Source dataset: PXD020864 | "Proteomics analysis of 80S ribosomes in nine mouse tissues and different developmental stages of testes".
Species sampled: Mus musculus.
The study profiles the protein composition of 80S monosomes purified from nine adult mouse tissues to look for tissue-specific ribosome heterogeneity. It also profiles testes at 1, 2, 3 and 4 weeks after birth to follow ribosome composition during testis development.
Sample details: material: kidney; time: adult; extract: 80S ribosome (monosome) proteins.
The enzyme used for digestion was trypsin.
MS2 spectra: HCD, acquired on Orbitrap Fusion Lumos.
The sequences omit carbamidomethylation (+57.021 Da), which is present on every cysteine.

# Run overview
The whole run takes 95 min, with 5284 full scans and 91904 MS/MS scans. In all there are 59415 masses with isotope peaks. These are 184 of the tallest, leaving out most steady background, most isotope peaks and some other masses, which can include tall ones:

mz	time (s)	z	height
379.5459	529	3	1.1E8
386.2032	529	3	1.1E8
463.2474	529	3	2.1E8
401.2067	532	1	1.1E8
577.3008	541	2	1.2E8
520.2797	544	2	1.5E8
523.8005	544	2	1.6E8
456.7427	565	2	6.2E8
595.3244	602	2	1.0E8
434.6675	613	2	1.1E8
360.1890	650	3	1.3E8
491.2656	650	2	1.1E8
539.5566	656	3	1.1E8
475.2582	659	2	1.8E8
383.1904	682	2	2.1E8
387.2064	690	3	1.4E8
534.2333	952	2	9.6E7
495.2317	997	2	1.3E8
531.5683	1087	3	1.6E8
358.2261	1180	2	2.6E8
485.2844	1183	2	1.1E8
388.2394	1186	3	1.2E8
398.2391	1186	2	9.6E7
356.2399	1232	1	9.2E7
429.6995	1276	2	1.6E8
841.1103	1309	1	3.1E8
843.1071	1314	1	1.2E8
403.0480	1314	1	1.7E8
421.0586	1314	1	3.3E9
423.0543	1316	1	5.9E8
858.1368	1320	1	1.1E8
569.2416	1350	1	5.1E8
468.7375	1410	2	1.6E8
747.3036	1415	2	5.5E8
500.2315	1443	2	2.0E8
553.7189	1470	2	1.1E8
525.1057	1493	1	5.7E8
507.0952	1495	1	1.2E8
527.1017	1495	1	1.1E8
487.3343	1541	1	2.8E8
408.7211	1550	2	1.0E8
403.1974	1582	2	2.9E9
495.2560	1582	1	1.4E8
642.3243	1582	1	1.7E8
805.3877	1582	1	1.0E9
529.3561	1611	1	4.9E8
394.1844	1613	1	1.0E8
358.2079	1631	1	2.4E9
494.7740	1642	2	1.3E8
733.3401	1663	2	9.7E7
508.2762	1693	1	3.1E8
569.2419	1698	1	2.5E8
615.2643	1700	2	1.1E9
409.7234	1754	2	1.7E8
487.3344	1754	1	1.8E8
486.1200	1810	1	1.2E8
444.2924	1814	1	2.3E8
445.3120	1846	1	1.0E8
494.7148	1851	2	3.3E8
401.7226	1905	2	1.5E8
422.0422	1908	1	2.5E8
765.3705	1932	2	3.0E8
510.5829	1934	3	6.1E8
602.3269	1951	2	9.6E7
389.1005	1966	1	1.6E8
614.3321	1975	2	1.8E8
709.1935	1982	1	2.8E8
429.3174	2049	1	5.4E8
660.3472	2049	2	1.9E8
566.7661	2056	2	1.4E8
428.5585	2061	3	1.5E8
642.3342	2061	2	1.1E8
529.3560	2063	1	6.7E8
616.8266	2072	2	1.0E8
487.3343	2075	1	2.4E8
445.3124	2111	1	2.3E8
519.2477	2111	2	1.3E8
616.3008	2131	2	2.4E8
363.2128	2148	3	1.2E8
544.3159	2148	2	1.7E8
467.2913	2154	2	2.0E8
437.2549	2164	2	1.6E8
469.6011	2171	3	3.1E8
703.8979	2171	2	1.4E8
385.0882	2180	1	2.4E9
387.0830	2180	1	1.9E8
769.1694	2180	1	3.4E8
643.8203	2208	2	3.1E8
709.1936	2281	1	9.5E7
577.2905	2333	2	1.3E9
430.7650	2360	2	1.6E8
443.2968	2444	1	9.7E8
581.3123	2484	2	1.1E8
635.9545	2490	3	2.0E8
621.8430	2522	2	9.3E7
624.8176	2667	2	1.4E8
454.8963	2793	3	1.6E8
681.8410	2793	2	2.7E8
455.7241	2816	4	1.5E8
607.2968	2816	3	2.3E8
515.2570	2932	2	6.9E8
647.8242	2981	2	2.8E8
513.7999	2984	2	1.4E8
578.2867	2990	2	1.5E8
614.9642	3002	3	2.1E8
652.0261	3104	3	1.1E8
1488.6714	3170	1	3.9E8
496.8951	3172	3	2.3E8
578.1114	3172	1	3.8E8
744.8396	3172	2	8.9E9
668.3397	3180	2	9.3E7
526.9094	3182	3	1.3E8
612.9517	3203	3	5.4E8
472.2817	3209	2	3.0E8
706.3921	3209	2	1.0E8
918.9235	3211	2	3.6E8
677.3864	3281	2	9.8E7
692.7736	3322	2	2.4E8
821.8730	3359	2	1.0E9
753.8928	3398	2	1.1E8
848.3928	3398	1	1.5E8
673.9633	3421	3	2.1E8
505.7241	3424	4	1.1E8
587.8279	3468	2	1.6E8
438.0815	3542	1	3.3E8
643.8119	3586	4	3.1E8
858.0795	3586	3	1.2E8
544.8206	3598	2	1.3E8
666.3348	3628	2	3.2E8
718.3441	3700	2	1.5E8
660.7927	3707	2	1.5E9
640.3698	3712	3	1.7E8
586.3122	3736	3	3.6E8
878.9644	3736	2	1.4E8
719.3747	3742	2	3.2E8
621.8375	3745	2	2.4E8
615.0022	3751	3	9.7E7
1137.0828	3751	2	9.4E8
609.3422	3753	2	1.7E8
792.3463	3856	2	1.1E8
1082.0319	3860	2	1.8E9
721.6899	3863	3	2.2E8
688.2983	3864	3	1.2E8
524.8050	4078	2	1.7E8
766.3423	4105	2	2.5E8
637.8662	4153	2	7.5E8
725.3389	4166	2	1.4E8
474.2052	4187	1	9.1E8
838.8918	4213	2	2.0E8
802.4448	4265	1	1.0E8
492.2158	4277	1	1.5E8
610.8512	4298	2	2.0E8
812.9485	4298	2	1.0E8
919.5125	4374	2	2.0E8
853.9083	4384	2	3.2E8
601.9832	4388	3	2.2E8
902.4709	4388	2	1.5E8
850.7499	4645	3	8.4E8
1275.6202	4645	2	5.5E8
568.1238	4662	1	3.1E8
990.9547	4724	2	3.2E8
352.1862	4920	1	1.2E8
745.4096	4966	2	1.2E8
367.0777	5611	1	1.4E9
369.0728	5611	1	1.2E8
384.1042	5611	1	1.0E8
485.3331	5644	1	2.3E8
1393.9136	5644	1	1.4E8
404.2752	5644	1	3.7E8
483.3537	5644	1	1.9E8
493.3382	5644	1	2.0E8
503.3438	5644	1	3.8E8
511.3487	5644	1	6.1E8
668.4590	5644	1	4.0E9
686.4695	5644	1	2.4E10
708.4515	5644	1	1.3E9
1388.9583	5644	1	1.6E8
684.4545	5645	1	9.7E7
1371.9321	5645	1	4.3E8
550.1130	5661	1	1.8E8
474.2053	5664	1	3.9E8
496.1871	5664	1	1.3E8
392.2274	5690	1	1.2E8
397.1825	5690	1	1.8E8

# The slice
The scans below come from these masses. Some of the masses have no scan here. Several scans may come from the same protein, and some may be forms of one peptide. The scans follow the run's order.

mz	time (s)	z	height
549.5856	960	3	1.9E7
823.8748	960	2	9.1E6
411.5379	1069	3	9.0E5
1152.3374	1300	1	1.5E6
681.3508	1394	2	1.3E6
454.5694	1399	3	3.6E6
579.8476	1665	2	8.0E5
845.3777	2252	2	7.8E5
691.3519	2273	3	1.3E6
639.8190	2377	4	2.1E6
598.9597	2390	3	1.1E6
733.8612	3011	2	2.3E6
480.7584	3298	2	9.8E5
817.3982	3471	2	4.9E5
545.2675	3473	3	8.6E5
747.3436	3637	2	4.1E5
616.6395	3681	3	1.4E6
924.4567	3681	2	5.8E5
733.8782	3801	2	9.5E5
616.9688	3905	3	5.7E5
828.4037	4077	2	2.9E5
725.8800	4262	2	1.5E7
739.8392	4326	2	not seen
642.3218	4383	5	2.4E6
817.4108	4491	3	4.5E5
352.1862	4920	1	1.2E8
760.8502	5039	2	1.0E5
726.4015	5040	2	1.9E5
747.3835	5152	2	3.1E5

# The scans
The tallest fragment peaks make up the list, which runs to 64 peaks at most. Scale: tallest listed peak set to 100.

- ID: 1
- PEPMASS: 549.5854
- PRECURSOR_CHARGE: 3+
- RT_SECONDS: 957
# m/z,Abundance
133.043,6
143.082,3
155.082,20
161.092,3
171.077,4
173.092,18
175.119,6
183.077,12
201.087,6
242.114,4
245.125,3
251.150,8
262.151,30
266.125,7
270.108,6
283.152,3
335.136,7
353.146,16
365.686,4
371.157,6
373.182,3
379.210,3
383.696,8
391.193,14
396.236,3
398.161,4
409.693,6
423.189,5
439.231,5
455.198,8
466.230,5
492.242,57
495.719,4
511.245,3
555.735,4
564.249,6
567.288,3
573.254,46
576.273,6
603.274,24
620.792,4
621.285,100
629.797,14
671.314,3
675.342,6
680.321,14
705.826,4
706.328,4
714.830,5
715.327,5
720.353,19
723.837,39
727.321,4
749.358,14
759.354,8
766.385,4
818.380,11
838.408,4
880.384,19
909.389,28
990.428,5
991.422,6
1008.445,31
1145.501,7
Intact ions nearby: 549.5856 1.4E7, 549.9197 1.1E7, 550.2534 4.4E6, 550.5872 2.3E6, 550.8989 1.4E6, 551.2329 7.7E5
Likeliest peptide: EASTIHQCVETESR
ID confidence: 99%
Source protein: Acyl-coenzyme A synthetase ACSM2, mitochondrial (Acsm2, Q8K0L3)
Peak identities: 133.043 is imm C(cam) | 173.092 is a2+ | 175.119 is y1+ | 183.077 is b2-H2O+ | 201.087 is b2+ | 245.125 is y2-NH3+ | 251.150 is int IH | 262.151 is y2+ | 266.125 is int HQ | 270.108 is b3-H2O+ | 371.157 is b4-H2O+ | 373.182 is y3-H2O+ | 379.210 is int IHQ | 391.193 is y3+ | 439.231 is int STIH | 455.198 is b8-H2O++ | 492.242 is y4+ | 495.719 is y8-H2O++ | 564.249 is y9-H2O++ | 573.254 is y9++ | 603.274 is y5-H2O+ | 620.792 is y10-H2O++ | 621.285 is y5+ | 629.797 is y10++ | 671.314 is y11-H2O++ | 680.321 is y11++ | 714.830 is y12-H2O++ | 715.327 is y12-NH3++ | 720.353 is y6+ | 723.837 is y12++ | 749.358 is b7-H2O+ | 759.354 is y13++ | 880.384 is y7+ | 909.389 is b8-H2O+ | 990.428 is y8-H2O+ | 991.422 is y8-NH3+ | 1008.445 is y8+ | 1145.501 is y9+
Apparently also in the isolation window: SATYVNTEGR, charge 2, m/z 549.26; its peaks: 423.189 is b4+ | 576.273 is y5+ | 675.342 is y6+ | 838.408 is y7+

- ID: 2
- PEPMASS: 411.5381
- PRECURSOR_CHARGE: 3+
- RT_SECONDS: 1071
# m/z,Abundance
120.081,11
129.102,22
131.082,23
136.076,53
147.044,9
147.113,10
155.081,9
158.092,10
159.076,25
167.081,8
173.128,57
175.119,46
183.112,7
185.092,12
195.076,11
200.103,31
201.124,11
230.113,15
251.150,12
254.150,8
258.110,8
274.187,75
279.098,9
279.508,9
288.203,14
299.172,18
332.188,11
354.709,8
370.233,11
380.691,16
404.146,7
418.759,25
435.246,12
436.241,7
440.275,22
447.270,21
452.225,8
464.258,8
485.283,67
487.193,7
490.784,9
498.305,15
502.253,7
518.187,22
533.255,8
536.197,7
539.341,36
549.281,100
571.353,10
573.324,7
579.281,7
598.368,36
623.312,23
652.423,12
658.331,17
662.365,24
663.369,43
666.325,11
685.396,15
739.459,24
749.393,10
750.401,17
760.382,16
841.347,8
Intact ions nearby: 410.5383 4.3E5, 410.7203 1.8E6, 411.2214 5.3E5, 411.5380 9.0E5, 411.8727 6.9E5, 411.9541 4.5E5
Likeliest peptide: TQATAHSFDVR
ID confidence: 99%
Source protein: Protein odr-4 homolog (Odr4, Q4PJX1)
Peak identities: 120.081 is imm F | 158.092 is y1-NH3+ | 175.119 is y1+ | 230.113 is b2+ | 274.187 is y2+ | 380.691 is y6++ | 502.253 is y9++ | 623.312 is y5+

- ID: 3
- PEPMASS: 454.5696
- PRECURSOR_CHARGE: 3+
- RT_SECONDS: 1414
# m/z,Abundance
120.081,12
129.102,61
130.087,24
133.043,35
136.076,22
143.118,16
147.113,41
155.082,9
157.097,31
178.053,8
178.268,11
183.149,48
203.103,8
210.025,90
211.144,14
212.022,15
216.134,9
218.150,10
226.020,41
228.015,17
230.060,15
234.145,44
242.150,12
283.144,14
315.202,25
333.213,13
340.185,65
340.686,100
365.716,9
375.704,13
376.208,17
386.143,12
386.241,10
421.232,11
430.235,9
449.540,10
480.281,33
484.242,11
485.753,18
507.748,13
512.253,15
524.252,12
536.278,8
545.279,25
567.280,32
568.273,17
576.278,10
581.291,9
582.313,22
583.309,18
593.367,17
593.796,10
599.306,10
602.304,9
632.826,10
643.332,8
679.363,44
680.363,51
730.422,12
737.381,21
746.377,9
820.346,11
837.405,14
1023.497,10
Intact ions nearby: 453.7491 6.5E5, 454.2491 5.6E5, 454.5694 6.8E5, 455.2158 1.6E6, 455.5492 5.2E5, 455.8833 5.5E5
Likeliest peptide: PIQWGHQEAPAK
ID confidence: 99%
Source protein: Acyl-coenzyme A synthetase ACSM2, mitochondrial (Acsm2, Q8K0L3)
Peak identities: 129.102 is y1-H2O+ | 130.087 is y1-NH3+ | 147.113 is y1+ | 183.149 is a2+ | 211.144 is b2+ | 218.150 is y2+ | 315.202 is y3+ | 386.241 is y4+ | 512.253 is y9++ | 524.252 is b9++ | 567.280 is y10-H2O++ | 576.278 is y10++ | 582.313 is b5+ | 632.826 is y11++ | 643.332 is y6+ | 837.405 is y8+ | 1023.497 is y9+

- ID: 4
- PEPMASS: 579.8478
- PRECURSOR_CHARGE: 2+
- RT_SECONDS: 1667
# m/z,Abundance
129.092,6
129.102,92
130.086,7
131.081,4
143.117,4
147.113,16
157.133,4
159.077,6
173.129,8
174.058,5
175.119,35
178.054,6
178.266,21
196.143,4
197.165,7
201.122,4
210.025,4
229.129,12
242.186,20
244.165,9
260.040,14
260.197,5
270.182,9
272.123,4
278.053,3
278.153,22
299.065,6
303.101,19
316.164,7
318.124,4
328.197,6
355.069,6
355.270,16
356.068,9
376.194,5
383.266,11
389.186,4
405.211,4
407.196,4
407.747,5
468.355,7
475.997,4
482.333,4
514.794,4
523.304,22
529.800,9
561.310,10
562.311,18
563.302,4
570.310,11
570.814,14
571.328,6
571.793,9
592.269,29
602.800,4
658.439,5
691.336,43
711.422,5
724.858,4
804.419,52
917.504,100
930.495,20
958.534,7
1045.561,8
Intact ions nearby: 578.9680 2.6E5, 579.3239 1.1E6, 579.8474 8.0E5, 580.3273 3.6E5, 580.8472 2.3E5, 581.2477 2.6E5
Likeliest peptide: IKLLVSENSR
ID confidence: 90%
Source protein: Acyl-coenzyme A synthetase ACSM2, mitochondrial (Acsm2, Q8K0L3)
Peak identities: 175.119 is y1+ | 242.186 is b2+ | 355.270 is b3+ | 376.194 is y3+ | 468.355 is b4+ | 514.794 is y9-NH3++ | 523.304 is y9++ | 571.328 is precursor-NH3++ | 592.269 is y5+ | 691.336 is y6+ | 804.419 is y7+ | 917.504 is y8+

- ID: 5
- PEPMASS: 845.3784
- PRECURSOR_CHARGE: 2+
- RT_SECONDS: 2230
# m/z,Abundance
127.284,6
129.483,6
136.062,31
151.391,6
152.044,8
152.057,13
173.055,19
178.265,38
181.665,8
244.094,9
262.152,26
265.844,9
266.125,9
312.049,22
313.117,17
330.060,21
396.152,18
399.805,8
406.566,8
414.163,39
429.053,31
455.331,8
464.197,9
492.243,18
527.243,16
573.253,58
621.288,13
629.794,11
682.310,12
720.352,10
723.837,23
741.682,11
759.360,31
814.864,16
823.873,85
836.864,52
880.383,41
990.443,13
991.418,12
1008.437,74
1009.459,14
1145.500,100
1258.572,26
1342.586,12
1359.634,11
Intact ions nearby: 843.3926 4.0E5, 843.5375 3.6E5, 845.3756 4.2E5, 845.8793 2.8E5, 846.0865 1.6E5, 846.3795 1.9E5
Compared with scan 1, the neutral mass is about 43.01 Da heavier. The peaks in common include scan 1's y6+, y7+, y8+, y9+, y9++, y10++, y12++ and y13++. Shifted by that mass: that scan's b2+ to 244.094.
Likeliest peptide: [+43.0058]-EASTIHQCVETESR
ID confidence: 90%
Source protein: Acyl-coenzyme A synthetase ACSM2, mitochondrial (Acsm2, Q8K0L3)
Peak identities: 173.055 is b1+ | 244.094 is b2+ | 262.152 is y2+ | 266.125 is int HQ | 313.117 is b3-H2O+ | 414.163 is b4-H2O+ | 492.243 is y4+ | 527.243 is b5-H2O+ | 573.253 is y9++ | 621.288 is y5+ | 629.794 is y10++ | 682.310 is b6+ | 720.352 is y6+ | 723.837 is y12++ | 759.360 is y13++ | 836.864 is precursor-NH3++ | 880.383 is y7+ | 990.443 is y8-H2O+ | 991.418 is y8-NH3+ | 1008.437 is y8+ | 1145.500 is y9+ | 1258.572 is y10+ | 1342.586 is y11-NH3+ | 1359.634 is y11+

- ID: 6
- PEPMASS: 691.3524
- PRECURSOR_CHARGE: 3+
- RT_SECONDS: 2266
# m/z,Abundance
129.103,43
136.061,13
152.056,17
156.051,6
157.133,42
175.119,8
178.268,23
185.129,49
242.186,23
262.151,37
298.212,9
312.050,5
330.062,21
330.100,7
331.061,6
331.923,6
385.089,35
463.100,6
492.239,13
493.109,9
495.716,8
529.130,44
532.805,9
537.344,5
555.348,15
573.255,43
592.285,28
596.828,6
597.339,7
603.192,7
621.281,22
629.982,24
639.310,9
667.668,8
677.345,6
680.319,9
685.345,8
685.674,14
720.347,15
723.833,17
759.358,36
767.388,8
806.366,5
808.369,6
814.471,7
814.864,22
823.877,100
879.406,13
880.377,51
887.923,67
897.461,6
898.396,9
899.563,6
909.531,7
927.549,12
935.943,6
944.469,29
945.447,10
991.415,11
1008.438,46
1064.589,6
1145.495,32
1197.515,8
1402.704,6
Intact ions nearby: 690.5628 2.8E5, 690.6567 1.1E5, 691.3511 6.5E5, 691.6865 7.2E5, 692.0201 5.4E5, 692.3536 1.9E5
Against scan 1, the neutral mass is about 425.30 Da heavier. Shared peaks include scan 1's y6+, y7+, y8+, y9+, y9++, y11++, y12++ and y13++.
Likeliest peptide: ALLKEASTIHQCVETESR
ID confidence: 99%
Source protein: Acyl-coenzyme A synthetase ACSM2, mitochondrial (Acsm2, Q8K0L3)
Peak identities: 157.133 is a2+ | 175.119 is y1+ | 185.129 is b2+ | 242.186 is int LK | 262.151 is y2+ | 298.212 is b3+ | 492.239 is y4+ | 495.716 is y8-H2O++ | 532.805 is b10++ | 537.344 is b5-H2O+ | 555.348 is b5+ | 573.255 is y9++ | 592.285 is y15+++ | 596.828 is b11++ | 621.281 is y5+ | 629.982 is y16+++ | 667.668 is y17+++ | 680.319 is y11++ | 685.345 is precursor-H2O+++ | 685.674 is precursor-NH3+++ | 720.347 is y6+ | 723.833 is y12++ | 759.358 is y13++ | 814.471 is b8+ | 814.864 is y14-H2O++ | 823.877 is y14++ | 879.406 is y15-NH3++ | 880.377 is y7+ | 887.923 is y15++ | 909.531 is b9-H2O+ | 927.549 is b9+ | 935.943 is y16-NH3++ | 944.469 is y16++ | 991.415 is y8-NH3+ | 1008.438 is y8+ | 1064.589 is b10+ | 1145.495 is y9+

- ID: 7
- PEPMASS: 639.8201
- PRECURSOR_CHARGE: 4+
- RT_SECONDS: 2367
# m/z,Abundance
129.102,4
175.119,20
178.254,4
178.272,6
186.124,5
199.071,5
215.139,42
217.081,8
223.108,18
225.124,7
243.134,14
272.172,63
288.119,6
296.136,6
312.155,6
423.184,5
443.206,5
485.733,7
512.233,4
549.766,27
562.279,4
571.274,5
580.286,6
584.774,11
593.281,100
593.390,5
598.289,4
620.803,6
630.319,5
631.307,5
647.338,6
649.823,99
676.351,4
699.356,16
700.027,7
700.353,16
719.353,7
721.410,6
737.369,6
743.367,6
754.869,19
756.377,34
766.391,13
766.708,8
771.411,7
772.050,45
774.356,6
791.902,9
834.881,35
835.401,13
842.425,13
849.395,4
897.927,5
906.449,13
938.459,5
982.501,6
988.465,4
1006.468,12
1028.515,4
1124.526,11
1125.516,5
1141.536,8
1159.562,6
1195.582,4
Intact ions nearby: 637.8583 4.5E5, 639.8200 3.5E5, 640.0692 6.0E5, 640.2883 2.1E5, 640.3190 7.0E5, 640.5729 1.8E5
Likeliest peptide: ELSEASKQTANVLSGACGLHRGDR
ID confidence: 99%
Source protein: Acyl-coenzyme A synthetase ACSM2, mitochondrial (Acsm2, Q8K0L3)
Peak identities: 175.119 is y1+ | 199.071 is int SE-H2O | 215.139 is a2+ | 217.081 is int SE | 225.124 is b2-H2O+ | 243.134 is b2+ | 288.119 is int SEA | 312.155 is b3-H2O+ | 485.733 is y8++ | 512.233 is b5-H2O+ | 549.766 is y10++ | 571.274 is b11-H2O++ | 580.286 is b11++ | 584.774 is y11-NH3++ | 593.281 is y11++ | 620.803 is b12-H2O++ | 647.338 is y18+++ | 649.823 is y12++ | 676.351 is y19+++ | 699.356 is y13++ | 700.027 is y20+++ | 737.369 is b21+++ | 756.377 is y14++ | 772.050 is y22+++ | 791.902 is y15++ | 842.425 is y16++ | 897.927 is y17-NH3++ | 906.449 is y17++ | 1141.536 is b11-H2O+ | 1159.562 is b11+

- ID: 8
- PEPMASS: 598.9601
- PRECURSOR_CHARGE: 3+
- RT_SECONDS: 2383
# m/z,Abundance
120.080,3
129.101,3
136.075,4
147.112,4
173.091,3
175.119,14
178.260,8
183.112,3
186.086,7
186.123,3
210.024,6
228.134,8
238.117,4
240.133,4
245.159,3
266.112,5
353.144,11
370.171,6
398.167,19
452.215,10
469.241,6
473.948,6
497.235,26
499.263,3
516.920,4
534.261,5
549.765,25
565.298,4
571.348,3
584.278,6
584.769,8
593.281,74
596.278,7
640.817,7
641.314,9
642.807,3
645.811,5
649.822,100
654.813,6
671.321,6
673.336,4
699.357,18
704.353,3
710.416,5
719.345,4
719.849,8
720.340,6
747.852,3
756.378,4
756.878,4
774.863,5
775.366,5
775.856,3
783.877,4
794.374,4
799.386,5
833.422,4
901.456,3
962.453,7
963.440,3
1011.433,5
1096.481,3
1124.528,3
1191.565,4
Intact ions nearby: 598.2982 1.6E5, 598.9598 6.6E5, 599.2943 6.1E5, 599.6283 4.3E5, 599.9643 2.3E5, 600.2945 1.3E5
Compared with scan 7, the neutral mass is about 761.39 Da lighter. The peaks in common include that scan's y1+, y10++, y11++, y12++, y13++ and y14++. Moved by the same mass: that scan's b11+ to 398.167 (b4+ here).
Likeliest peptide: [-17.0265]-QTANVLSGACGLHRGDR
ID confidence: 90%
Source protein: Acyl-coenzyme A synthetase ACSM2, mitochondrial (Acsm2, Q8K0L3)
Peak identities: 173.091 is int TA | 175.119 is y1+ | 186.086 is int AN | 266.112 is b3-H2O+ | 370.171 is a4+ | 398.167 is b4+ | 469.241 is a5+ | 497.235 is b5+ | 549.765 is y10++ | 584.278 is y11-H2O++ | 584.769 is y11-NH3++ | 593.281 is y11++ | 640.817 is y12-H2O++ | 641.314 is y12-NH3++ | 649.822 is y12++ | 699.357 is y13++ | 756.378 is y14++ | 756.878 is y14++ M+1 | 833.422 is y16-H2O++
Apparently also in the isolation window: GAVQFVTQYQHSSGQR, charge 3, m/z 598.29; its peaks: 228.134 is b3+ | 534.261 is y5+ | 671.321 is y6+ | 799.386 is y7+

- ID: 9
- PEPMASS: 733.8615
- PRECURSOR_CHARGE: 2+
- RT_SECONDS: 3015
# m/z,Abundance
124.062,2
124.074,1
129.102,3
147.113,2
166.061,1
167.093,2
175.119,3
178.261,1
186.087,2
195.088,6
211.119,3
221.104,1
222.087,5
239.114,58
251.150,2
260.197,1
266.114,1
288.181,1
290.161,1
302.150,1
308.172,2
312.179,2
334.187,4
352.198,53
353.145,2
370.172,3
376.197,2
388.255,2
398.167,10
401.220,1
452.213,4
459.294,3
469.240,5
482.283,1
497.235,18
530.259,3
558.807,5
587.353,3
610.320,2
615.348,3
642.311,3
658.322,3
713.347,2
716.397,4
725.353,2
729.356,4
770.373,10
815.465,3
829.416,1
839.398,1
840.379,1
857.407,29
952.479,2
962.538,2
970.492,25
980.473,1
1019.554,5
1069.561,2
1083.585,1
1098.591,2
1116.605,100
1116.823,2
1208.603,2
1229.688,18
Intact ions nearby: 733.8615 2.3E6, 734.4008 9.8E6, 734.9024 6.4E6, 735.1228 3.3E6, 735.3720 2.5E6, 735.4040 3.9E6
Compared with scan 8, the neutral mass is about 328.15 Da lighter. Recurring here: that scan's b4+, b5+ and y1+.
Likeliest peptide: [-17.0265]-QTANVLSGACGLHR
ID confidence: 99%
Source protein: Acyl-coenzyme A synthetase ACSM2, mitochondrial (Acsm2, Q8K0L3)
Peak identities: 175.119 is y1+ | 266.114 is b3-H2O+ | 308.172 is int GLH | 312.179 is y2+ | 370.172 is a4+ | 398.167 is b4+ | 469.240 is a5+ | 482.283 is y4+ | 497.235 is b5+ | 610.320 is b6+ | 642.311 is y5+ | 713.347 is y6+ | 725.353 is precursor-NH3++ | 770.373 is y7+ | 839.398 is y8-H2O+ | 840.379 is y8-NH3+ | 857.407 is y8+ | 952.479 is y9-H2O+ | 970.492 is y9+ | 1069.561 is y10+
Apparently also in the isolation window: THLPGFVEQAGALK, charge 2, m/z 734.40; its peaks: 147.113 is y1+ | 239.114 is b2+ | 260.197 is y2+ | 352.198 is b3+ | 388.255 is y4+ | 459.294 is y5+ | 587.353 is y6+ | 716.397 is y7+ | 815.465 is y8+ | 1019.554 is y10+ | 1116.605 is y11+ | 1208.603 is b12+ | 1229.688 is y12+

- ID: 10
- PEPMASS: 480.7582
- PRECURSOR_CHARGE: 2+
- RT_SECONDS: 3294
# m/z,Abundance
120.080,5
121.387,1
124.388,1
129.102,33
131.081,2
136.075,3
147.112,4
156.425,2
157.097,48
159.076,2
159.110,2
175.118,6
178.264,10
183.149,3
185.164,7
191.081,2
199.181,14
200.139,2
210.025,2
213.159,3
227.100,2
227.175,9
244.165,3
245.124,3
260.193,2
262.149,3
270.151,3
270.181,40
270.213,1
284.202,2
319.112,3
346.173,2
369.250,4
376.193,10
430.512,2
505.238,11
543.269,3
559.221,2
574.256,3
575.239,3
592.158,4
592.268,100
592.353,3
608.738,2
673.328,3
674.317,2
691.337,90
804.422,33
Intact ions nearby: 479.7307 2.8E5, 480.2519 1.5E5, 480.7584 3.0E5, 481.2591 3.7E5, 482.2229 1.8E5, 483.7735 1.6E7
Against scan 4, this peptide measures about 198.18 Da lighter. Shared peaks include scan 4's y1+, y3+, y5+, y6+ and y7+. Moved by the same mass: scan 4's b4+ to 270.181 (b2+ here).
Likeliest peptide: [+43.0058]-LLVSENSR
ID confidence: 85%
Source protein: Acyl-coenzyme A synthetase ACSM2, mitochondrial (Acsm2, Q8K0L3)
Peak identities: 129.102 is a1+ | 157.097 is b1+ | 175.118 is y1+ | 185.164 is int LV-CO | 213.159 is int LV | 245.124 is y2-NH3+ | 262.149 is y2+ | 270.181 is b2+ | 346.173 is y6++ | 369.250 is b3+ | 376.193 is y3+ | 505.238 is y4+ | 574.256 is y5-H2O+ | 575.239 is y5-NH3+ | 592.268 is y5+ | 673.328 is y6-H2O+ | 674.317 is y6-NH3+ | 691.337 is y6+ | 804.422 is y7+

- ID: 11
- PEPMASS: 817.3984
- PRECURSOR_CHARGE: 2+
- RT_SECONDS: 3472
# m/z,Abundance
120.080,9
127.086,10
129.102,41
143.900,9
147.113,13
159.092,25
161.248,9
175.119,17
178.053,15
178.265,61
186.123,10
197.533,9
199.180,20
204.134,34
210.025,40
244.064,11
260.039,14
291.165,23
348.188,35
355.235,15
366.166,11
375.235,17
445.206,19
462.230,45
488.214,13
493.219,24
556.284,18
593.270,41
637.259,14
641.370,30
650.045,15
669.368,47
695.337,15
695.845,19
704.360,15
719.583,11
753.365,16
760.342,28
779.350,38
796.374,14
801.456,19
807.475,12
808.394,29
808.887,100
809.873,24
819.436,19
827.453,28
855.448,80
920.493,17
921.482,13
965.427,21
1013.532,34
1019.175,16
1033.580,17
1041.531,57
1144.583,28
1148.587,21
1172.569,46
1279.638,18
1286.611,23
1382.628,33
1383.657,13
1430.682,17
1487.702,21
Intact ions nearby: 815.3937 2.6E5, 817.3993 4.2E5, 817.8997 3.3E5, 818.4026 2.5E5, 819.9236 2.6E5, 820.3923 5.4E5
Likeliest peptide: RSSGPALWWMNGSGK
ID confidence: 99%
Source protein: Acyl-coenzyme A synthetase ACSM2, mitochondrial (Acsm2, Q8K0L3)
Peak identities: 129.102 is y1-H2O+ | 147.113 is y1+ | 159.092 is imm W | 186.123 is y2-H2O+ | 204.134 is y2+ | 291.165 is y3+ | 348.188 is y4+ | 445.206 is y5-NH3+ | 462.230 is y5+ | 556.284 is b6+ | 593.270 is y6+ | 641.370 is a7+ | 669.368 is b7+ | 779.350 is y7+ | 808.394 is precursor-H2O++ | 808.887 is precursor-NH3++ | 827.453 is a8+ | 855.448 is b8+ | 965.427 is y8+ | 1013.532 is a9+ | 1041.531 is b9+ | 1172.569 is b10+ | 1286.611 is b11+ | 1487.702 is b14+

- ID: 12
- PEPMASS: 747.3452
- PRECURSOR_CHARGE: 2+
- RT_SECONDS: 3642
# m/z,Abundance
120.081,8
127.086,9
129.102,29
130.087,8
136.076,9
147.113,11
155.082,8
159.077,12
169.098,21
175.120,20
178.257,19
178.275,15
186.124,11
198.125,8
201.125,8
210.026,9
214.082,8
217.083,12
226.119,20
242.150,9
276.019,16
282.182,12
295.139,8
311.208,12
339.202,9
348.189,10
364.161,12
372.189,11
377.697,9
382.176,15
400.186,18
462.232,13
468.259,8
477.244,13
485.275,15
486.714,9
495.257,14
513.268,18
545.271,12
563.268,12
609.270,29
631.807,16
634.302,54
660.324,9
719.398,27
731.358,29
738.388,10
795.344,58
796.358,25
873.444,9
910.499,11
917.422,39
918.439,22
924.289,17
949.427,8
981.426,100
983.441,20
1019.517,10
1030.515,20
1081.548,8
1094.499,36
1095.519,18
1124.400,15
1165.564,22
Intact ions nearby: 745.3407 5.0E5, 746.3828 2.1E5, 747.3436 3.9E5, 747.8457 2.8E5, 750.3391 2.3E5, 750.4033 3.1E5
Against scan 11, this peptide measures about 140.11 Da lighter. Recurring here: that scan's y1+, y4+ and y5+.
Likeliest peptide: SSGPALWWM[+15.9949]NGSGK
ID confidence: 99%
Source protein: Acyl-coenzyme A synthetase ACSM2, mitochondrial (Acsm2, Q8K0L3)
Peak identities: 129.102 is y1-H2O+ | 130.087 is y1-NH3+ | 147.113 is y1+ | 186.124 is y2-H2O+ | 214.082 is b3-H2O+ | 226.119 is int GPA | 282.182 is int PAL | 339.202 is int GPAL | 348.189 is y4+ | 372.189 is a5+ | 382.176 is b5-H2O+ | 400.186 is b5+ | 462.232 is y5+ | 468.259 is int PALW | 485.275 is a6+ | 495.257 is b6-H2O+ | 513.268 is b6+ | 545.271 is y6-CH4SO+ | 609.270 is y6+ | 631.807 is y11++ | 660.324 is y12++ | 795.344 is y7+ | 981.426 is y8+ | 1030.515 is y9-CH4SO+ | 1094.499 is y9+ | 1165.564 is y10+

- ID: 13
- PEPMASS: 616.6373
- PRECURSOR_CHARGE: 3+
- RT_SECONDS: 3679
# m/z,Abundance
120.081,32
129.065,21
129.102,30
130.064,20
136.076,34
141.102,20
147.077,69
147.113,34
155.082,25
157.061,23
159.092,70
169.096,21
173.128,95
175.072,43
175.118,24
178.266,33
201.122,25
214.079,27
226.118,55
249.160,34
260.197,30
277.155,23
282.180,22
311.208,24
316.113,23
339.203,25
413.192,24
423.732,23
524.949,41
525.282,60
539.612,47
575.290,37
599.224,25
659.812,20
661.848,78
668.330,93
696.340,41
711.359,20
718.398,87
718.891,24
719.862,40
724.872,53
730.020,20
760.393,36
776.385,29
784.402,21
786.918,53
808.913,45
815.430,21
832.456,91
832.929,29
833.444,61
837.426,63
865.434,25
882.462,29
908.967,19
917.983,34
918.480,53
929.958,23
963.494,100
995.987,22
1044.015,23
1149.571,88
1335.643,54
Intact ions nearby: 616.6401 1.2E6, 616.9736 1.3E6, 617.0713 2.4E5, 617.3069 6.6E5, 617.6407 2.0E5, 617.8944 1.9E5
Against scan 12, the neutral mass is about 354.21 Da heavier. Shared peaks include that scan's y1+. Moved by the same mass, divided by the ion's charge: that scan's y6+ to 963.494 (y9+ here), y7+ to 1149.571 (y10+ here), y8+ to 1335.643 (y11+ here), y11++ to 808.913 (y14++ here), y12++ to 837.426 (y15++ here).
Likeliest peptide: SSGPALWWMNGSGKEIK
ID confidence: 90%
Source protein: Acyl-coenzyme A synthetase ACSM2, mitochondrial (Acsm2, Q8K0L3)
Peak identities: 129.102 is y1-H2O+ | 141.102 is int PA-CO | 147.077 is a2+ | 147.113 is y1+ | 155.082 is int GP | 157.061 is b2-H2O+ | 159.092 is imm W | 169.096 is int PA | 175.072 is b2+ | 214.079 is b3-H2O+ | 226.118 is int GPA | 260.197 is y2+ | 282.180 is int PAL | 339.203 is int GPAL | 539.612 is y14+++ | 575.290 is y10++ | 659.812 is y11-NH3++ | 668.330 is y11++ | 724.872 is y12++ | 760.393 is y13++ | 808.913 is y14++ | 815.430 is y8-NH3+ | 832.456 is y8+ | 837.426 is y15++ | 963.494 is y9+ | 1149.571 is y10+ | 1335.643 is y11+

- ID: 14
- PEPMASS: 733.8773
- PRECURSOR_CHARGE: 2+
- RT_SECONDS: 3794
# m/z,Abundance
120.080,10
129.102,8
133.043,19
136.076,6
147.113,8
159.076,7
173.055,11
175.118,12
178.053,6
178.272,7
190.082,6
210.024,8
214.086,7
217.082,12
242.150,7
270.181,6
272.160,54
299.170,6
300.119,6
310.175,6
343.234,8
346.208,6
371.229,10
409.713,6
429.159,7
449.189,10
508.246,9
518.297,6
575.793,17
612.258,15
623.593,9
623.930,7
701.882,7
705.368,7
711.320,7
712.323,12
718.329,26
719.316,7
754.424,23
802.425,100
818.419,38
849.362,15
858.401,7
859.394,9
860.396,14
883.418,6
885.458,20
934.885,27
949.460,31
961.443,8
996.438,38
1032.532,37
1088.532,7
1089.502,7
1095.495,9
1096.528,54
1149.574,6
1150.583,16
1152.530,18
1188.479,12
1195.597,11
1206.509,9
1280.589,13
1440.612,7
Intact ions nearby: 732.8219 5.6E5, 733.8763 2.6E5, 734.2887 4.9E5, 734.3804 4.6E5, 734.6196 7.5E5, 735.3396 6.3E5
Likeliest peptide: TGLVFMPGTIQM[+15.9949]R
ID confidence: 55%
Other contenders: TGLVFM[+15.9949]PGTIQMR - 40%
Source protein: Acyl-coenzyme A synthetase ACSM2, mitochondrial (Acsm2, Q8K0L3)
Peak identities (top candidate): 120.080 is imm F | 159.076 is b2+ | 175.118 is y1+ | 270.181 is int GLV | 272.160 is b3+ | 343.234 is a4+ | 371.229 is b4+ | 409.713 is y7++ | 518.297 is b5+ | 701.882 is precursor-CH4SO++ | 754.424 is y7-CH4SO+ | 818.419 is y7+ | 885.458 is y8-CH4SO+ | 949.460 is y8+ | 1032.532 is y9-CH4SO+ | 1096.528 is y9+ | 1195.597 is y10+

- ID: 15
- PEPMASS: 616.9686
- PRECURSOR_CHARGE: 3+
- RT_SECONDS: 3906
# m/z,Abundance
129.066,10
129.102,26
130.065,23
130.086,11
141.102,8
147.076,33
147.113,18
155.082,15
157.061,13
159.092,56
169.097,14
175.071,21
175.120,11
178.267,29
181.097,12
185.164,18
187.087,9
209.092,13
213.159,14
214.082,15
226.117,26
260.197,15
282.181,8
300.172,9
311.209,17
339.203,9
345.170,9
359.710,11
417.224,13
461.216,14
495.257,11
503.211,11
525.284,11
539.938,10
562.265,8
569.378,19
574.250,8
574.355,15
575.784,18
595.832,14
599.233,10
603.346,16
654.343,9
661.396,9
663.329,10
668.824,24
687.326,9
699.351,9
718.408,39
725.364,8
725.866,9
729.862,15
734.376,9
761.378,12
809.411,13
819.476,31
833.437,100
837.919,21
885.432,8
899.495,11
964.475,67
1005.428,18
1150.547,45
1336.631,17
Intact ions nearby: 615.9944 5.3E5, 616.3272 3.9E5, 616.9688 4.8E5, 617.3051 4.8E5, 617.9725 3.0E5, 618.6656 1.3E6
Against scan 13, this peptide measures about 0.99 Da heavier. The peaks in common include that scan's b2+, y1+ and y2+. Moved by the same mass, divided by the ion's charge: scan 13's y8+ to 833.437, y9+ to 964.475, y10+ to 1150.547, y10++ to 575.784, y11+ to 1336.631.
Likeliest peptide: SSGPALWWMN[+0.9840]GSGKEIK
ID confidence: 99%
Source protein: Acyl-coenzyme A synthetase ACSM2, mitochondrial (Acsm2, Q8K0L3)
Peak identities: 129.102 is y1-H2O+ | 130.086 is y1-NH3+ | 141.102 is int PA-CO | 147.076 is a2+ | 147.113 is y1+ | 155.082 is int GP | 157.061 is b2-H2O+ | 159.092 is imm W | 169.097 is int PA | 175.071 is b2+ | 214.082 is b3-H2O+ | 226.117 is int GPA | 260.197 is y2+ | 282.181 is int PAL | 300.172 is int LW | 339.203 is int GPAL | 359.710 is y7++ | 417.224 is y8++ | 495.257 is b6-H2O+ | 539.938 is y14+++ | 574.355 is y5+ | 575.784 is y10++ | 654.343 is int PALWW | 661.396 is y6+ | 668.824 is y11++ | 699.351 is b7+ | 718.408 is y7+ | 725.364 is y12++ | 725.866 is y12++ M+1 | 809.411 is y14++ | 833.437 is y8+ | 837.919 is y15++ | 885.432 is b8+ | 964.475 is y9+ | 1150.547 is y10+ | 1336.631 is y11+

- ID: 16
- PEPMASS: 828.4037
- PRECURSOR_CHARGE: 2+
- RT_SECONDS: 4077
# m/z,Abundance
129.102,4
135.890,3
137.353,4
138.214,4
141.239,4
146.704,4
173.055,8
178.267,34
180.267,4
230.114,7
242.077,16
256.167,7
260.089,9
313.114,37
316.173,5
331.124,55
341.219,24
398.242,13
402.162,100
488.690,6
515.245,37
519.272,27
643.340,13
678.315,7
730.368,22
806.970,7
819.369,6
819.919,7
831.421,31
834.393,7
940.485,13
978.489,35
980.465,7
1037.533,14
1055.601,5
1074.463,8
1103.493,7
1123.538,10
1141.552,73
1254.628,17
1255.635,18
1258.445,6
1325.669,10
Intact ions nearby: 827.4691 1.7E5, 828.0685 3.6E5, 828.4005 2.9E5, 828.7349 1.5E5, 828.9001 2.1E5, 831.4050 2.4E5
Likeliest peptide: [+43.0058]-ESAAIYFTSGTSGPPK
ID confidence: 90%
Source protein: Acyl-coenzyme A synthetase ACSM2, mitochondrial (Acsm2, Q8K0L3)
Peak identities: 129.102 is y1-H2O+ | 173.055 is b1+ | 230.114 is int SAA | 242.077 is b2-H2O+ | 256.167 is int AAI | 260.089 is b2+ | 313.114 is b3-H2O+ | 331.124 is b3+ | 341.219 is y3+ | 398.242 is y4+ | 402.162 is b4+ | 515.245 is b5+ | 643.340 is y7+ | 678.315 is b6+ | 730.368 is y8+ | 831.421 is y9+ | 978.489 is y10+ | 1123.538 is y11-H2O+ | 1141.552 is y11+ | 1254.628 is y12+ | 1255.635 is y12+ M+1 | 1325.669 is y13+

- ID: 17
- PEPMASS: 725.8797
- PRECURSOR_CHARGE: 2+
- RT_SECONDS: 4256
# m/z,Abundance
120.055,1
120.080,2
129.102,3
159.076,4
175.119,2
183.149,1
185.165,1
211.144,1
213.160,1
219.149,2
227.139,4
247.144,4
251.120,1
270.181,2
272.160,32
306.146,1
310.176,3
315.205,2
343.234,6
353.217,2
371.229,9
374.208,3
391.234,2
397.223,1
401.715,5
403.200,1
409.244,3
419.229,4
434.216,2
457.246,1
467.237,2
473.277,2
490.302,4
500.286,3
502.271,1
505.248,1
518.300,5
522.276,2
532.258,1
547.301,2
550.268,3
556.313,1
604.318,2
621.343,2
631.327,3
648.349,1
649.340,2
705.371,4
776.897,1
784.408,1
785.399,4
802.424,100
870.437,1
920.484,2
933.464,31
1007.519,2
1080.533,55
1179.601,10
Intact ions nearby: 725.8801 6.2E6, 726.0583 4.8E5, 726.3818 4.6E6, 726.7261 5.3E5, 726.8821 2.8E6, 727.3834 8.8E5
Likeliest peptide: TGLVFMPGTIQMR
ID confidence: 99%
Source protein: Acyl-coenzyme A synthetase ACSM2, mitochondrial (Acsm2, Q8K0L3)
Peak identities: 120.080 is imm F | 159.076 is b2+ | 175.119 is y1+ | 185.165 is int LV-CO | 213.160 is int LV | 219.149 is int VF-CO | 247.144 is int VF | 270.181 is int GLV | 272.160 is b3+ | 343.234 is a4+ | 353.217 is b4-H2O+ | 371.229 is b4+ | 401.715 is y7++ | 434.216 is y3+ | 467.237 is y8++ | 490.302 is a5+ | 500.286 is b5-H2O+ | 518.300 is b5+ | 532.258 is y9-NH3++ | 547.301 is y4+ | 621.343 is a6+ | 631.327 is b6-H2O+ | 648.349 is y5+ | 649.340 is b6+ | 705.371 is y6+ | 784.408 is y7-H2O+ | 785.399 is b8-H2O+ | 802.424 is y7+ | 933.464 is y8+ | 1080.533 is y9+ | 1179.601 is y10+

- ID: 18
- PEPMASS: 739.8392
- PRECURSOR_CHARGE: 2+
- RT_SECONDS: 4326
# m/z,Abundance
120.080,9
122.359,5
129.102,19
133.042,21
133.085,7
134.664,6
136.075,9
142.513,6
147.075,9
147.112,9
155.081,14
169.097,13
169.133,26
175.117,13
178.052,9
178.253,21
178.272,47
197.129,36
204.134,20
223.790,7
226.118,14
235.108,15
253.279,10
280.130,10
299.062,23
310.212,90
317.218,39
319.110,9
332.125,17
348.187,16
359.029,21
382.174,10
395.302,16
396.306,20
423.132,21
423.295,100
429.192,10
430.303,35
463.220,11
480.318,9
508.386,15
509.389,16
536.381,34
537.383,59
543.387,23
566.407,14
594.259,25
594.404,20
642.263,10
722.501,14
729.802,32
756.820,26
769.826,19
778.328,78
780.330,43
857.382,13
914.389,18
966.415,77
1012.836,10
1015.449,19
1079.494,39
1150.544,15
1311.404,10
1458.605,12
Against scan 15, this peptide measures about 370.22 Da lighter. The peaks in common include scan 15's y1+. Shifted by that mass: scan 15's y5+ to 204.134 (y2+ here), y7+ to 348.187 (y4+ here), y8+ to 463.220 (y5+ here), y9+ to 594.259 (y6+ here), y10+ to 780.330 (y7+ here).
Likeliest peptide: SSGPALWWMN[+0.9840]GSGK
ID confidence: 99%
Source protein: Acyl-coenzyme A synthetase ACSM2, mitochondrial (Acsm2, Q8K0L3)
Peak identities: 129.102 is y1-H2O+ | 147.075 is a2+ | 147.112 is y1+ | 204.134 is y2+ | 348.187 is y4+ | 382.174 is b5-H2O+ | 463.220 is y5+ | 594.259 is y6+ | 780.330 is y7+ | 966.415 is y8+ | 1079.494 is y9+ | 1150.544 is y10+

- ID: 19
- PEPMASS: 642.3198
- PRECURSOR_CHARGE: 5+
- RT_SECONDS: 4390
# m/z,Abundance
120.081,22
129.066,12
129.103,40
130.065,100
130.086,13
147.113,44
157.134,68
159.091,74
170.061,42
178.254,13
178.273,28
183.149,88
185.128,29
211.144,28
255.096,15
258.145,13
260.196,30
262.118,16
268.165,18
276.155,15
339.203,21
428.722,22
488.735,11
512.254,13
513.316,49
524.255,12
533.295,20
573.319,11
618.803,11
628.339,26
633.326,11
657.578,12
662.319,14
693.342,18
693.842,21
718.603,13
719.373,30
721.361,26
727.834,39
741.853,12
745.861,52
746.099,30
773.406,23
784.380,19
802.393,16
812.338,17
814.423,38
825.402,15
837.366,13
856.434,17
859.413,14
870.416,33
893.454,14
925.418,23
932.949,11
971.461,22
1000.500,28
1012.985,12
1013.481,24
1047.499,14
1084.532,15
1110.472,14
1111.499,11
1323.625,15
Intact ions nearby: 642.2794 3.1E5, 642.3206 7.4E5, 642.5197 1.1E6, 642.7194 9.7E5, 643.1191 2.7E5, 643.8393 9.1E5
Relative to scan 3, the neutral mass is about 1845.88 Da heavier. The peaks in common include that scan's b2+, b9++ and y1+.
Likeliest peptide: PIQWGHQEAPAKFNFASDVIDHWASVEK
ID confidence: 99%
Source protein: Acyl-coenzyme A synthetase ACSM2, mitochondrial (Acsm2, Q8K0L3)
Peak identities: 120.081 is imm F | 129.103 is y1-H2O+ | 130.086 is y1-NH3+ | 147.113 is y1+ | 159.091 is imm W | 183.149 is a2+ | 211.144 is b2+ | 258.145 is y2-H2O+ | 276.155 is y2+ | 339.203 is b3+ | 428.722 is y7++ | 488.735 is b8++ | 524.255 is b9++ | 533.295 is y5+ | 693.342 is y12++ | 693.842 is y12++ M+1 | 802.393 is y14++ | 856.434 is y7+ | 859.413 is y15++ | 932.949 is y16++ | 971.461 is y8+ | 1012.985 is b18++ | 1013.481 is b18++ M+1 | 1047.499 is b9+ | 1084.532 is y9+

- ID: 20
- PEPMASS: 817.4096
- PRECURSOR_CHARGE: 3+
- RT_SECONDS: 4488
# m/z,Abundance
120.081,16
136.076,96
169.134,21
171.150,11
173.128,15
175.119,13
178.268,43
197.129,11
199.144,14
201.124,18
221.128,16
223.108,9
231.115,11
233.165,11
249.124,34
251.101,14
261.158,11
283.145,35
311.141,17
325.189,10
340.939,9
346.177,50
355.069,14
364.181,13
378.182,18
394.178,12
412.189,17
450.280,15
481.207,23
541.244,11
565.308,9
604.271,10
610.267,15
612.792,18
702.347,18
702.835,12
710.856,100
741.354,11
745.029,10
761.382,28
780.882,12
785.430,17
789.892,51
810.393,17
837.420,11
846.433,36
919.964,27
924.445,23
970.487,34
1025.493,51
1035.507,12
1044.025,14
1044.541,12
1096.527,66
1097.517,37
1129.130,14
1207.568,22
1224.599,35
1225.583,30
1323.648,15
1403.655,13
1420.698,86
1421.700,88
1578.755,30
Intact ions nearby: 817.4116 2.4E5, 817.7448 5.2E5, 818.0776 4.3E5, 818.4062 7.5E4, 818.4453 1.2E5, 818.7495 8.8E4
Likeliest peptide: ISYFTFIGTPVQATNMNDFKR
ID confidence: 99%
Source protein: Thioredoxin-like protein 1 (Txnl1, Q8CDN6)
Peak identities: 120.081 is imm F | 136.076 is imm Y | 169.134 is int PV-CO | 173.128 is a2+ | 175.119 is y1+ | 197.129 is int PV | 201.124 is b2+ | 221.128 is int FT-CO | 223.108 is int SY-CO | 231.115 is int FT-H2O | 233.165 is int FI-CO | 249.124 is int FT | 251.101 is int SY | 261.158 is int FI | 283.145 is int YF-CO | 311.141 is int YF | 325.189 is int PVQ | 346.177 is b3-H2O+ | 364.181 is b3+ | 394.178 is int YFT-H2O | 412.189 is int YFT | 450.280 is y3+ | 565.308 is y4+ | 604.271 is y10-NH3++ | 612.792 is y10++ | 702.347 is y12-NH3++ | 710.856 is y12++ | 741.354 is b6-H2O+ | 761.382 is y13++ | 780.882 is y14-H2O++ | 789.892 is y14++ | 810.393 is y6+ | 837.420 is y15-H2O++ | 846.433 is y15++ | 919.964 is y16++ | 924.445 is y7+ | 970.487 is y17++ | 1025.493 is y8+ | 1035.507 is y18-NH3++ | 1044.025 is y18++ | 1096.527 is y9+ | 1207.568 is y10-NH3+ | 1224.599 is y10+ | 1323.648 is y11+ | 1403.655 is y12-NH3+ | 1420.698 is y12+ | 1421.700 is y12+ M+1 | 1578.755 is y14+

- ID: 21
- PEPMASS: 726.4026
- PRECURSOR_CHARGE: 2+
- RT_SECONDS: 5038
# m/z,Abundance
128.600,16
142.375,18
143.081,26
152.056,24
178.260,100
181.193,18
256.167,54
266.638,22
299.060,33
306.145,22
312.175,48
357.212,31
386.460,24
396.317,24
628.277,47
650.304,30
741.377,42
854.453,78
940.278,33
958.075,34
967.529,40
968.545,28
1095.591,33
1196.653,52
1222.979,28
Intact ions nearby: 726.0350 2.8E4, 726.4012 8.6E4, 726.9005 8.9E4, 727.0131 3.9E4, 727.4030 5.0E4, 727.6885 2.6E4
Likeliest peptide: [+43.0058]-VLTQLLLNSDHR
ID confidence: 75%
Source protein: Protein odr-4 homolog (Odr4, Q4PJX1), if the peptide is right
Peak identities: 143.081 is b1+ | 256.167 is b2+ | 312.175 is y2+ | 357.212 is b3+ | 628.277 is y5+ | 741.377 is y6+ | 854.453 is y7+ | 967.529 is y8+ | 1095.591 is y9+ | 1196.653 is y10+

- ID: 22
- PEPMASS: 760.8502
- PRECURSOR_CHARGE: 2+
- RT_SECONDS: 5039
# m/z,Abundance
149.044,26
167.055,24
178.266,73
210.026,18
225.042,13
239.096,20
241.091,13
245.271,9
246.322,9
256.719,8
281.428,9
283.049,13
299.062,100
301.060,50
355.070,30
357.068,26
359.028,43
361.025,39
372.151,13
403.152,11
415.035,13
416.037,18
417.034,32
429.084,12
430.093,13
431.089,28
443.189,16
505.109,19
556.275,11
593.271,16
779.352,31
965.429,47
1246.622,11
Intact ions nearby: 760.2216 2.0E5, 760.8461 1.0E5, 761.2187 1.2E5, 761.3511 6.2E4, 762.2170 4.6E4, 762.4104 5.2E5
Likeliest peptide: [+43.0058]-SSGPALWWMNGSGK
ID confidence: 40%
Source protein: Acyl-coenzyme A synthetase ACSM2, mitochondrial (Acsm2, Q8K0L3), if the peptide is right
Peak identities: 372.151 is b4+ | 443.189 is b5+ | 556.275 is b6+ | 593.271 is y6+ | 779.352 is y7+ | 965.429 is y8+

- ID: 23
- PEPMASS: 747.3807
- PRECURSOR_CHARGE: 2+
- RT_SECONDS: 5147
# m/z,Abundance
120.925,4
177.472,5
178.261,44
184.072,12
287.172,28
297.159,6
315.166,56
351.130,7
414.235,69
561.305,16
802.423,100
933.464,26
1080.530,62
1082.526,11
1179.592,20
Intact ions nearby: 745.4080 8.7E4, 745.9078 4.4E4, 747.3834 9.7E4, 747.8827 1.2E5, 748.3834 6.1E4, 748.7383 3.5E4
Likeliest peptide: [+43.0058]-TGLVFMPGTIQMR
ID confidence: 40%
Source protein: Acyl-coenzyme A synthetase ACSM2, mitochondrial (Acsm2, Q8K0L3), if the peptide is right
Peak identities: 184.072 is b2-H2O+ | 287.172 is a3+ | 297.159 is b3-H2O+ | 315.166 is b3+ | 414.235 is b4+ | 561.305 is b5+ | 802.423 is y7+ | 933.464 is y8+ | 1080.530 is y9+ | 1179.592 is y10+

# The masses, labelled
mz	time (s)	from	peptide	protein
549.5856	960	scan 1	EASTIHQCVETESR	Acsm2
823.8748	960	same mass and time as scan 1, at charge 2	EASTIHQCVETESR	Acsm2
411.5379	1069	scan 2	TQATAHSFDVR	Odr4
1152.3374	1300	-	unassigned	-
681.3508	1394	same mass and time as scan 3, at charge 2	PIQWGHQEAPAK	Acsm2
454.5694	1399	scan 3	PIQWGHQEAPAK	Acsm2
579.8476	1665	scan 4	IKLLVSENSR	Acsm2
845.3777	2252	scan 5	[+43.0058]-EASTIHQCVETESR	Acsm2
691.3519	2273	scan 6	ALLKEASTIHQCVETESR	Acsm2
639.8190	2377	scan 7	ELSEASKQTANVLSGACGLHRGDR	Acsm2
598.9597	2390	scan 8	[-17.0265]-QTANVLSGACGLHRGDR	Acsm2
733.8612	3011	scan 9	[-17.0265]-QTANVLSGACGLHR	Acsm2
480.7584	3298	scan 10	[+43.0058]-LLVSENSR	Acsm2
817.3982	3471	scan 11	RSSGPALWWMNGSGK	Acsm2
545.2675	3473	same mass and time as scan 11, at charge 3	RSSGPALWWMNGSGK	Acsm2
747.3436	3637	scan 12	SSGPALWWM[+15.9949]NGSGK	Acsm2
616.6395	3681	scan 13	SSGPALWWMNGSGKEIK	Acsm2
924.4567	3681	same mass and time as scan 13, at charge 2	SSGPALWWMNGSGKEIK	Acsm2
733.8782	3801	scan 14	TGLVFMPGTIQM[+15.9949]R (site uncertain)	Acsm2
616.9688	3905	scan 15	SSGPALWWMN[+0.9840]GSGKEIK	Acsm2
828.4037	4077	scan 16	[+43.0058]-ESAAIYFTSGTSGPPK	Acsm2
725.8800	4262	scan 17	TGLVFMPGTIQMR	Acsm2
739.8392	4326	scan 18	SSGPALWWMN[+0.9840]GSGK	Acsm2
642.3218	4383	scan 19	PIQWGHQEAPAKFNFASDVIDHWASVEK	Acsm2
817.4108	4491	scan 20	ISYFTFIGTPVQATNMNDFKR	Txnl1
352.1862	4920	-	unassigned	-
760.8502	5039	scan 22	[+43.0058]-SSGPALWWMNGSGK (only a guess)	Acsm2, if the peptide is right
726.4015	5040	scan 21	[+43.0058]-VLTQLLLNSDHR (uncertain)	Odr4, if the peptide is right
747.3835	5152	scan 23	[+43.0058]-TGLVFMPGTIQMR (only a guess)	Acsm2, if the peptide is right

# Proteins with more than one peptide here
- Scans 1, 3, 4, 5, 6, 7, 8, 9, 10, 11, 12, 13, 14, 15, 16, 17, 18 and 19: 14 peptides of Acyl-coenzyme A synthetase ACSM2, mitochondrial (Acsm2, Q8K0L3). These scans cover residues 32-59, 63-80, 85-108, 129-141, 179-188 and 196-229 of its 575 residues. Scans 22 and 23 may belong here too.